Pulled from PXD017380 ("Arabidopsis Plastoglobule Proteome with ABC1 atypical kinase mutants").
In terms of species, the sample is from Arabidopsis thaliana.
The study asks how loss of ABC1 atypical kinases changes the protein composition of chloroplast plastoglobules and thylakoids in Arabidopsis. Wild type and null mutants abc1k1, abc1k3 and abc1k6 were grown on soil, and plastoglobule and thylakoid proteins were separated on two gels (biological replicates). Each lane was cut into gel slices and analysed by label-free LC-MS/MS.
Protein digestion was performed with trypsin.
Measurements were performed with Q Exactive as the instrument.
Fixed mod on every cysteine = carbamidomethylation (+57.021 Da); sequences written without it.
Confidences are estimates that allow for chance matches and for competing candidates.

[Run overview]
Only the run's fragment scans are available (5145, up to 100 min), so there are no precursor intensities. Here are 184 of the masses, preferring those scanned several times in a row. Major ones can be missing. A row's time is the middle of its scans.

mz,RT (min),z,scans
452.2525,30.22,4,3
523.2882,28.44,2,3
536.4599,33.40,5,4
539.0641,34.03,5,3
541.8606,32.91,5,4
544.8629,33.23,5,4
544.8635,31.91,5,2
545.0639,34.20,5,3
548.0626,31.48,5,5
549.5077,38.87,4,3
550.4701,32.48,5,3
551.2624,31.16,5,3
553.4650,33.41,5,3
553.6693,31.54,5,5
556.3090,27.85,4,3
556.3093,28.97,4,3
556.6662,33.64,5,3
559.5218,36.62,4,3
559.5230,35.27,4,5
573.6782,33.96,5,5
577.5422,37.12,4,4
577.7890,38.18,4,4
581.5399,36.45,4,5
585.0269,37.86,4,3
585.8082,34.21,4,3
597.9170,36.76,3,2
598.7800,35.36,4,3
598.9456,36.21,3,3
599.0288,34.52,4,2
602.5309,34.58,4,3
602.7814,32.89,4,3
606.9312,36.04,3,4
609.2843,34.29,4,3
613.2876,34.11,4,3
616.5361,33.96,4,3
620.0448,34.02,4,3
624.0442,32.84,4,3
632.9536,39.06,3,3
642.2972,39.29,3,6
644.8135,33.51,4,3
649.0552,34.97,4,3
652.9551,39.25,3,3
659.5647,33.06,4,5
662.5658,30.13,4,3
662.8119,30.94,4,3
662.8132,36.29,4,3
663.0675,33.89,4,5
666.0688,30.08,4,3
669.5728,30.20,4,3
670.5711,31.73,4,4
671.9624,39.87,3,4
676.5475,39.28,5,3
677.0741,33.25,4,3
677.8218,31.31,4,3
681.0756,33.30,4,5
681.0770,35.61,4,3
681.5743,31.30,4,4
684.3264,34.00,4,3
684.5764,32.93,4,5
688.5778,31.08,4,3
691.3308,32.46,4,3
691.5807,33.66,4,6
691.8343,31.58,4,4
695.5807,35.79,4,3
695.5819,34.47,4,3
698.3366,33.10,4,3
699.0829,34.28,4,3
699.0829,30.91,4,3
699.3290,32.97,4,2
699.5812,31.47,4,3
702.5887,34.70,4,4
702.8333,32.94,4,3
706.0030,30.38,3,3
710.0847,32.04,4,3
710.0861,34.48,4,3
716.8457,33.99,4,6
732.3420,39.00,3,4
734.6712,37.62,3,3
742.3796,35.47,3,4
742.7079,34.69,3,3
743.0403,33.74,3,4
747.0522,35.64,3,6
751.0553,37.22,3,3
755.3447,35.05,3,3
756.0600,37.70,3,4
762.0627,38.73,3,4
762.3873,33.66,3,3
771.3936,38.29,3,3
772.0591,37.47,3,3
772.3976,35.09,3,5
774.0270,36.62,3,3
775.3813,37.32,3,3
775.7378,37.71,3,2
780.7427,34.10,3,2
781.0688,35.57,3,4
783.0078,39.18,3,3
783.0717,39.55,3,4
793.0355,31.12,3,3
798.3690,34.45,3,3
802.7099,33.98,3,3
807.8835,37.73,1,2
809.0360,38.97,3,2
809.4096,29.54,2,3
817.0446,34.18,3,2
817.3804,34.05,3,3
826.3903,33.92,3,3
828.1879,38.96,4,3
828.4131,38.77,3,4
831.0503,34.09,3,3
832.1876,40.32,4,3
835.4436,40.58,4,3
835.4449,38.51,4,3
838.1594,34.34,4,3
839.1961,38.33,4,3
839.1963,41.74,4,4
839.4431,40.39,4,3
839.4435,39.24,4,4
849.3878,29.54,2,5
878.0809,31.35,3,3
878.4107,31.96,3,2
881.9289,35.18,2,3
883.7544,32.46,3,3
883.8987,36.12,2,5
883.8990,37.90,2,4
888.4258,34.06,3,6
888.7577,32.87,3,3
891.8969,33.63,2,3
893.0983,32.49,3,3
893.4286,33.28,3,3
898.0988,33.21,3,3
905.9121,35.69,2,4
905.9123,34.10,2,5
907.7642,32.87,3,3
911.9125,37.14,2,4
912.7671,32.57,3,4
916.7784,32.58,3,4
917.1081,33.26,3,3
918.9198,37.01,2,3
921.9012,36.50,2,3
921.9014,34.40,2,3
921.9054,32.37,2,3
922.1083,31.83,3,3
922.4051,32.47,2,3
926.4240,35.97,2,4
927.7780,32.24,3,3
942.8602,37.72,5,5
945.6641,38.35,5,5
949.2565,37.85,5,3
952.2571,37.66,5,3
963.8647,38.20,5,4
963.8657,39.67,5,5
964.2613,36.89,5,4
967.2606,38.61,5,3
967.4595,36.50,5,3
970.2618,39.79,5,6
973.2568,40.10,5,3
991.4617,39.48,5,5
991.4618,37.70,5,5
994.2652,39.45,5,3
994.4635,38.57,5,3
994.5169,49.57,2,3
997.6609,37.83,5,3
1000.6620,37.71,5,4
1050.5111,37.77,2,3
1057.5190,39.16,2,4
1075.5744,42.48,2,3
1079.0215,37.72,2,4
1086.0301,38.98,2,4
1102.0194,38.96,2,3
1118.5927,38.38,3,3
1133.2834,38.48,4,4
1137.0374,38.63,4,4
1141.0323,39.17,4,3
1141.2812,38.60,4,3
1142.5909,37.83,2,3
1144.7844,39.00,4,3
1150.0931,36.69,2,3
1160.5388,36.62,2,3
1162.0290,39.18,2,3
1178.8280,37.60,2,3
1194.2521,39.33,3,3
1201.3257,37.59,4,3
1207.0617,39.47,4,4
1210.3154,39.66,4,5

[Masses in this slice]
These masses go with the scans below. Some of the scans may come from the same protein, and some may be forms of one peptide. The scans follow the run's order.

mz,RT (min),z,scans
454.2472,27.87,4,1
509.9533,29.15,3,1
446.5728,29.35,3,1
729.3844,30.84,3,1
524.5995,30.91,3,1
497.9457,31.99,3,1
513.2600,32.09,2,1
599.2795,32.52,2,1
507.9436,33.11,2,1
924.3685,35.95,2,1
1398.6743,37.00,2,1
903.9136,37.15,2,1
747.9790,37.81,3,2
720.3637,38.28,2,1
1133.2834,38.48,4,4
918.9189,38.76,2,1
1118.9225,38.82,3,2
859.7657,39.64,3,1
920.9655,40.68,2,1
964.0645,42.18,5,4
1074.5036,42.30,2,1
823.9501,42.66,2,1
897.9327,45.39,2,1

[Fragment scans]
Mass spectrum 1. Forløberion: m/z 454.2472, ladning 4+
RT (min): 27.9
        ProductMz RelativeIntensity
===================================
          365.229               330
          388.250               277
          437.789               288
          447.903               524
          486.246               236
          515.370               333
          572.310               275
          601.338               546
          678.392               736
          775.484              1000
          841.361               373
Assigned peaks: 515.370 [y4] | 775.484 [y6 +PY] | 388.250 [y6 2+] | 437.789 [y7 2+ +V] | 601.338 [y10 2+ +PDD] | 572.310 [y14 3+]
Sequence: VYVNHPDDVPYKVIR (prob. 90%)

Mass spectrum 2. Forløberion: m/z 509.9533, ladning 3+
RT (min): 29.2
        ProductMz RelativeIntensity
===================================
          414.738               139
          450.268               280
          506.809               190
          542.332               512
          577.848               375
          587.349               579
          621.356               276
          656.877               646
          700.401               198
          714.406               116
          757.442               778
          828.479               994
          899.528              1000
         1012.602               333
Assigned peaks: 587.349 [y4] | 757.442 [y6 +GI] | 828.479 [y7 +A] | 414.738 [y7 2+] | 899.528 [y8 +A] | 450.268 [y8 2+] | 1012.602 [y9 +L] | 506.809 [y9 2+] | 542.332 [y10 2+ +A] | 577.848 [y11 2+ +A] | 621.356 [y12 2+ +S] | 656.877 [y13 2+ +A]
Sequence: TNASAALAAGIFHRK (prob. 99%)

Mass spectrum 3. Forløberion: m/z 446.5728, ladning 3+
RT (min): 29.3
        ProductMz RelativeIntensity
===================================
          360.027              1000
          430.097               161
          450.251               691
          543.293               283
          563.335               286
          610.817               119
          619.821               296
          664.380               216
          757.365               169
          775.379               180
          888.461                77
Assigned peaks: 450.251 [y3 +FQR] | 563.335 [y4 +L] | 664.380 [y5 +T] | 619.821 [y10 2+] | 543.293 [b5] | 775.379 [b7 +MT] | 888.461 [b8 +L] | 610.817 [y10-H2O 2+] | 757.365 [b7-H2O]
Sequence: VGRTEMTLFQR (prob. 99%)

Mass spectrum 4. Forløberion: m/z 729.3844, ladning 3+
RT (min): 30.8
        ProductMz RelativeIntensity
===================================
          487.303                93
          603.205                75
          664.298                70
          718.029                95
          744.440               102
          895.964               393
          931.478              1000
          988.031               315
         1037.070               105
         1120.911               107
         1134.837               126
Assigned peaks: 487.303 [y5] | 744.440 [y8 +SAV] | 895.964 [y19 2+] | 931.478 [y20 2+ +A] | 988.031 [y21 2+ +I]
Sequence: NPIAFDRVPGGSSSGSAVAVAAR (prob. 60%) / none of these (prob. 40%)

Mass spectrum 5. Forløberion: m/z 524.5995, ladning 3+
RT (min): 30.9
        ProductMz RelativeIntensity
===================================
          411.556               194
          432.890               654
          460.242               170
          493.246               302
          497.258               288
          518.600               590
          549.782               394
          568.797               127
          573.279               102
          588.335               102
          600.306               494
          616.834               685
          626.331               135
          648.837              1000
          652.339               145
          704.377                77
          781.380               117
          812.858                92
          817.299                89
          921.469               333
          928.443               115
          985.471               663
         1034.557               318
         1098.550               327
Assigned peaks: 652.339 [y5] | 781.380 [y6 +E] | 928.443 [y7 +F] | 985.471 [y8 +G] | 493.246 [y8 2+] | 1098.550 [y9 +I] | 549.782 [y9 2+] | 600.306 [y10 2+ +T] | 648.837 [y11 2+ +P] | 432.890 [y11 3+] | 460.242 [y4-CH4SO] | 588.335 [y5-CH4SO] | 921.469 [y8-CH4SO] | 1034.557 [y9-CH4SO] | 616.834 [y11-CH4SO 2+] | 626.331 [b6-H2O] | 518.600 [p-H2O 3+]
Sequence: QFPTIGFEKETM[+15.9949]K (prob. 99%)

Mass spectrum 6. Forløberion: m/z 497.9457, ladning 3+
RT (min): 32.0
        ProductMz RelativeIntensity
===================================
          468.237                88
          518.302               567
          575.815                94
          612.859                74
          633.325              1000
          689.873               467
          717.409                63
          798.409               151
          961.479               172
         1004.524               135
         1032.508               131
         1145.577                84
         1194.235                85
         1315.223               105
Assigned peaks: 468.237 [y4] | 518.302 [y9 2+] | 575.815 [y10 2+ +D] | 633.325 [y11 2+ +D] | 689.873 [y12 2+ +I]
Sequence: LIDDVRQALYASK (prob. 90%)

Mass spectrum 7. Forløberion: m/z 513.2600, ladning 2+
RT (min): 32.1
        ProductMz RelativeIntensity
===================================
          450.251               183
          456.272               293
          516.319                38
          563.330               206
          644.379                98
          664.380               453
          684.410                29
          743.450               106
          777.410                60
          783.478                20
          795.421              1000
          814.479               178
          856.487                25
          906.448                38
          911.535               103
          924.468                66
Against scan 3, this peptide measures about 312.19 Da lighter. Shared peaks include that scan's y3, y4 and y5.
Assigned peaks: 450.251 [y3 +FQR] | 563.330 [y4 +L] | 664.380 [y5 +T] | 795.421 [y6 +M] | 924.468 [y7 +E] | 777.410 [y6-H2O] | 906.448 [y7-H2O]
Sequence: TEMTLFQR (prob. 99%)

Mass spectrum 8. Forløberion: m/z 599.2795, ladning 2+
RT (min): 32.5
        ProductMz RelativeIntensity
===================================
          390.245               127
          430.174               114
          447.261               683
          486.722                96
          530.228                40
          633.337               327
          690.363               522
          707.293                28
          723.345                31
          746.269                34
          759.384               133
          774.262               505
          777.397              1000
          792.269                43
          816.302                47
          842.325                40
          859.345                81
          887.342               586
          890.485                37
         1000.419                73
Assigned peaks: nothing assigned
Sequence: unassigned

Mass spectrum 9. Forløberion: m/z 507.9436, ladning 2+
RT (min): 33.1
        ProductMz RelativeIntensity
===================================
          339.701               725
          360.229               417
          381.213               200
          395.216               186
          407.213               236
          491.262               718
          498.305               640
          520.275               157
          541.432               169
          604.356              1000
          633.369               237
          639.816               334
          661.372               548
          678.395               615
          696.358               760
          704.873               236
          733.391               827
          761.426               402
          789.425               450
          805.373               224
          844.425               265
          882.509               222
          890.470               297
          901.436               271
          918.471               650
Assigned peaks: nothing assigned
Sequence: unassigned

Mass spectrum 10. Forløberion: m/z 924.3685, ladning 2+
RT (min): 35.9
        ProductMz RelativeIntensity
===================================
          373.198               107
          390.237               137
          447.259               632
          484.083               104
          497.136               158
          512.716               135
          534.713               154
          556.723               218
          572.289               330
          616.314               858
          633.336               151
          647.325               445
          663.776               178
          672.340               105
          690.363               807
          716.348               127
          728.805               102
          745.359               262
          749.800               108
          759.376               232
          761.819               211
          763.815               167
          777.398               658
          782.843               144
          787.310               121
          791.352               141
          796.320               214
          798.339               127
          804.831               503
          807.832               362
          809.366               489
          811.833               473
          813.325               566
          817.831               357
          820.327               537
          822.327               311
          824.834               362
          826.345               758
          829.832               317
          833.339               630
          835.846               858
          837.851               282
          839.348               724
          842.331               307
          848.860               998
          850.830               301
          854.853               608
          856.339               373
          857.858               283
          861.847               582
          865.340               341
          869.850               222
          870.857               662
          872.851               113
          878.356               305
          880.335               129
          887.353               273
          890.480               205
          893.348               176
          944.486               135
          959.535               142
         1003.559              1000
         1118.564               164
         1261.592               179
Assigned peaks: nothing assigned
Sequence: no confident match

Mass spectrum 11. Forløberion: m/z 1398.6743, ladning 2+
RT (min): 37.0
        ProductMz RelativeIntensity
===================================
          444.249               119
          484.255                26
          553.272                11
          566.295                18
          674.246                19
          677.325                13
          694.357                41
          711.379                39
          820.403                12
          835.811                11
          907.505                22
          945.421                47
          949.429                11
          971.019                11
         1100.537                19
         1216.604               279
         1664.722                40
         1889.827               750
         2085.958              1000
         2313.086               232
Assigned peaks: 444.249 [y4] | 820.403 [y7 +NFD] | 949.429 [y8 +E] | 1216.604 [y11 +PVA] | 1889.827 [y17] | 945.421 [y17 2+] | 2085.958 [y19 +PV] | 2313.086 [y21 +NL] | 484.255 [b5] | 711.379 [b7 +NL] | 907.505 [b9 +PV] | 694.357 [b7-NH3] | 674.246 [internal PEGCTD[+14.0157]]
Sequence: GAQQVNLPVPEGCTD[+14.0157]PVAENFDPTAR (prob. 20%) / GAQQVNLPVPE[+14.0157]GCTDPVAENFDPTAR (prob. 15%) / none of these (prob. 65%)
Localization is not certain.

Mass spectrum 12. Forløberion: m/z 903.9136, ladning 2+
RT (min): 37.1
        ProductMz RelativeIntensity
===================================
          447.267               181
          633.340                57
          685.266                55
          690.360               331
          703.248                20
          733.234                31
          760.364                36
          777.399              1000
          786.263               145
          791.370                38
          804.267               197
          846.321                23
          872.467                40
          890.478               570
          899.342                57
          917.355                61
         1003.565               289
Assigned peaks: nothing assigned
Sequence: unassigned

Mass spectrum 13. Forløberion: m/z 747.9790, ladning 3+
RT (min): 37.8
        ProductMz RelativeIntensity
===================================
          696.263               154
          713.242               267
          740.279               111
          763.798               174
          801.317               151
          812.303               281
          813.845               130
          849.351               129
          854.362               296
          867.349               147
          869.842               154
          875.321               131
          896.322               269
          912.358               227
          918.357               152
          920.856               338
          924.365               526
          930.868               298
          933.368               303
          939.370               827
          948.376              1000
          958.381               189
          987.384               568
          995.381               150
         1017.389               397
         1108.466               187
Assigned peaks: nothing assigned
Sequence: unidentified

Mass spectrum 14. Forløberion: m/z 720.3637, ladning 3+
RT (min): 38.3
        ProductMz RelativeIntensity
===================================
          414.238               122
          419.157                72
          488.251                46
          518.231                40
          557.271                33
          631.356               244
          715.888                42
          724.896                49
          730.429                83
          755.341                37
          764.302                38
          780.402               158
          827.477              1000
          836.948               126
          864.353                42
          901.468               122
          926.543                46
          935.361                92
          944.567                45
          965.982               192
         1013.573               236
Assigned peaks: 944.567 [y8] | 715.888 [y12 2+] | 780.402 [y13 2+ +E] | 836.948 [y14 2+ +I] | 901.468 [y15 2+ +E] | 965.982 [y16 2+ +E] | 926.543 [y8-H2O] | 414.238 [internal EKVG]
Sequence: EVEEIEEEVEKEVEKVGR (prob. 90%)
Likely co-fragmented peptide: GM[+15.9949]DVVDMGNPLSVPVGGATLGR, 3+, precursor 720.03. Ions: 518.231 [b5] | 631.356 [y7] | 730.429 [y8] | 764.302 [b7] | 827.477 [y9] | 935.361 [b9]

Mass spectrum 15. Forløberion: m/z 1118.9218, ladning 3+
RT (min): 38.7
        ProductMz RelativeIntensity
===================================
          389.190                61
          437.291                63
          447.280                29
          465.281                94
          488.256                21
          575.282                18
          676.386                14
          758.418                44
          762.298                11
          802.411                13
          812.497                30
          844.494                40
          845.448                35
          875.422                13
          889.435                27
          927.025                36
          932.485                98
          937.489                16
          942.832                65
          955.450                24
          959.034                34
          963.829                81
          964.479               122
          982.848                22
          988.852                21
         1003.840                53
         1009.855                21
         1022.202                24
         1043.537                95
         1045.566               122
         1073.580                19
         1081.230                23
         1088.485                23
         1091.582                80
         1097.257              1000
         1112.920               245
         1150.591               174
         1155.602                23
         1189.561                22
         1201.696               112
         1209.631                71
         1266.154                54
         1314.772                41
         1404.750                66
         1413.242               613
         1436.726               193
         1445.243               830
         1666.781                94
Assigned peaks: nothing assigned
Sequence: no confident match

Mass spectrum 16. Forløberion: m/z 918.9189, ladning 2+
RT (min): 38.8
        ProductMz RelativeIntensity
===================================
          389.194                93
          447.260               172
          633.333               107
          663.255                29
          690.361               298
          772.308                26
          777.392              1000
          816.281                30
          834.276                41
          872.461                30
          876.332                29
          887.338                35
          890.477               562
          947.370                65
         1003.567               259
Assigned peaks: 777.392 [y6] | 890.477 [y7 +L] | 1003.567 [y8 +I] | 834.276 [b8] | 947.370 [b9 +I] | 872.461 [y7-H2O] | 816.281 [b8-H2O]
Sequence: NEGST[+79.9663]GHAILCDNLKK (prob. 35%) / NEGS[+79.9663]TGHAILCDNLKK (prob. 20%) / none of these (prob. 45%)
Localization is not certain.

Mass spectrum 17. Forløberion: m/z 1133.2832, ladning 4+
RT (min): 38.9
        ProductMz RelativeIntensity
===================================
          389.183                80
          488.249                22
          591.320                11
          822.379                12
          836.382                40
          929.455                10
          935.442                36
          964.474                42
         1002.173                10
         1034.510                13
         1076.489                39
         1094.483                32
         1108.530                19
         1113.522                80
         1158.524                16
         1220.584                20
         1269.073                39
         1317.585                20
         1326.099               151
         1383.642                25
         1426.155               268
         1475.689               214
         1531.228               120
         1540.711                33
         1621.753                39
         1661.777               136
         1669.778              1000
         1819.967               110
Assigned peaks: nothing assigned
Sequence: none found

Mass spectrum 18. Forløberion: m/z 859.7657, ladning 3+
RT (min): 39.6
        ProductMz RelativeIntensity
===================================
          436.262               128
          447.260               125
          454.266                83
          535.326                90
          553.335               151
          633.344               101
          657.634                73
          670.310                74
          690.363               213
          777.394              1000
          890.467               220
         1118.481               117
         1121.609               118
Assigned peaks: 633.344 [y7] | 777.394 [y9 +SG] | 690.363 [b6]
Sequence: MTTSIRQFTSSSSIKGSSGLGGGSSR via the M+1 peak (prob. 60%) / none of these (prob. 40%)

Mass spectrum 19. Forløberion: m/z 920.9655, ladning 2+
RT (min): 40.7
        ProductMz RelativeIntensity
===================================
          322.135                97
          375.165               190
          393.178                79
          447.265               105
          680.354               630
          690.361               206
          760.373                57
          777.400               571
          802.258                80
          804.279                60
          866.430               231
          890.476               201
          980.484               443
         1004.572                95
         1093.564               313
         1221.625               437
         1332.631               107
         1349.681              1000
Assigned peaks: 680.354 [y6] | 866.430 [y7 +W] | 980.484 [y8 +N] | 1093.564 [y9 +I] | 1221.625 [y10 +Q] | 1349.681 [y11 +Q] | 393.178 [b4] | 375.165 [b4-H2O]
Sequence: AYSAVQQINWPGGFFR (prob. 99%)

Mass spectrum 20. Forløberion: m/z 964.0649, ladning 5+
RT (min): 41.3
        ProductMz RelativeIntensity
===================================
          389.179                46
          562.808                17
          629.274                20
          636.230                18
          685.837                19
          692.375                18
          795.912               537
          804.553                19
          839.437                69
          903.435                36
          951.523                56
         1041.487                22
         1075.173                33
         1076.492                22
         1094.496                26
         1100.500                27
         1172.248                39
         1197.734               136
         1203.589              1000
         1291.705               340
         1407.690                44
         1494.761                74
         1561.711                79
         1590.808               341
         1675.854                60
Assigned peaks: nothing assigned
Sequence: unknown

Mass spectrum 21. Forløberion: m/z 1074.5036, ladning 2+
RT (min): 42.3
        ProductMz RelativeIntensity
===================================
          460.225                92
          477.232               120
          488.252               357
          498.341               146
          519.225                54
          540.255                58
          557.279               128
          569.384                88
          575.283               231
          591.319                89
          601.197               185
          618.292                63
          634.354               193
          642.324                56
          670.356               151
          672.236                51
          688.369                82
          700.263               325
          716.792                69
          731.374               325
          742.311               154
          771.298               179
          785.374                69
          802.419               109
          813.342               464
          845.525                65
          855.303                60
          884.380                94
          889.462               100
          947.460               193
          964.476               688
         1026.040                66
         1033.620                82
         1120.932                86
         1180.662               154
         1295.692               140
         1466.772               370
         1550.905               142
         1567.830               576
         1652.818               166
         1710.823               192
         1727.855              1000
Assigned peaks: nothing assigned
Sequence: unassigned

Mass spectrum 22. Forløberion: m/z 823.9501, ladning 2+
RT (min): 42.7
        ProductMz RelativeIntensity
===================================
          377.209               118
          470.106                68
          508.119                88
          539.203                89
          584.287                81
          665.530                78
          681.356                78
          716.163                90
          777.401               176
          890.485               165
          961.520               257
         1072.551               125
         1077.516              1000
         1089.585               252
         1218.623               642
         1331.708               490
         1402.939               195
Assigned peaks: 377.209 [y3 +TEK] | 777.401 [y7] | 890.485 [y8 +L] | 961.520 [y9 +A] | 1089.585 [y10 +Q] | 1218.623 [y11 +E] | 1331.708 [y12 +L] | 1072.551 [y10-NH3]
Sequence: TTLLEQALETAVTEK (prob. 99%)

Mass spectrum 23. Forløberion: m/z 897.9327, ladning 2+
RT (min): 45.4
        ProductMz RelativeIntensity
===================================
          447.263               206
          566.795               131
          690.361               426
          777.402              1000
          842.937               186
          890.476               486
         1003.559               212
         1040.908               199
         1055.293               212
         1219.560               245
Assigned peaks: 690.361 [y5] | 777.402 [y6 +S] | 890.476 [y7 +I] | 1003.559 [y8 +L]
Sequence: SSQSDDNGLISNCKLR via the M+1 peak (prob. 90%)

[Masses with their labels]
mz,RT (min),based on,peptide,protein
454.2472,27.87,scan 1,VYVNHPDDVPYKVIR,HISN4
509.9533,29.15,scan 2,TNASAALAAGIFHRK,HISN4
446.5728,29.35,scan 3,VGRTEMTLFQR,VDE1
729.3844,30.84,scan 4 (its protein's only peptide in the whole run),NPIAFDRVPGGSSSGSAVAVAAR (uncertain),"AMI1, if the peptide is right (rests on one peptide)"
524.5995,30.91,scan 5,QFPTIGFEKETM[+15.9949]K,SHM1
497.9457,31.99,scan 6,LIDDVRQALYASK,PGD3
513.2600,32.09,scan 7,TEMTLFQR,VDE1
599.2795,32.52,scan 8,unknown,-
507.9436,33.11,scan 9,unknown,-
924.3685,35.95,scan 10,unknown,-
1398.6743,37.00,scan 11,GAQQVNLPVPEGCTD[+14.0157]PVAENFDPTAR (only a guess),"RCA, if the peptide is right"
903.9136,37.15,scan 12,unknown,-
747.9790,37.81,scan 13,unknown,-
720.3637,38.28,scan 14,EVEEIEEEVEKEVEKVGR,VDE1
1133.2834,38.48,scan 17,unknown,-
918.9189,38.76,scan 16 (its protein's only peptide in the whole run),NEGST[+79.9663]GHAILCDNLKK (only a guess),"ABCA12, if the peptide is right (rests on one peptide)"
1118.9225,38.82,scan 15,unknown,-
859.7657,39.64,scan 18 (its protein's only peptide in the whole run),MTTSIRQFTSSSSIKGSSGLGGGSSR via the M+1 peak (uncertain),"KRT17 of Homo sapiens (or a close relative), a contaminant, if the peptide is right (rests on one peptide)"
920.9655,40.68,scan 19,AYSAVQQINWPGGFFR,PUR2
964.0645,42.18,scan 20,unknown,-
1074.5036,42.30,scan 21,unknown,-
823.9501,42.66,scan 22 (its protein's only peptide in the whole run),TTLLEQALETAVTEK,RAF1.1 (rests on one peptide)
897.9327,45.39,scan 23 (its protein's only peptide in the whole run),SSQSDDNGLISNCKLR via the M+1 peak,RING/FYVE/PHD zinc finger superfamily protein (F4K4G6) (rests on one peptide)

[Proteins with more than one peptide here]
- Scans 1 and 2: 2 peptides of Imidazole glycerol phosphate synthase hisHF, chloroplastic (HISN4, Q9SZ30). These scans cover residues 451-465 and 558-572 of its 592 residues.
- Scans 3, 7 and 14: 3 peptides of Violaxanthin de-epoxidase, chloroplastic (VDE1, Q39249). These scans cover residues 386-411 of its 462 residues.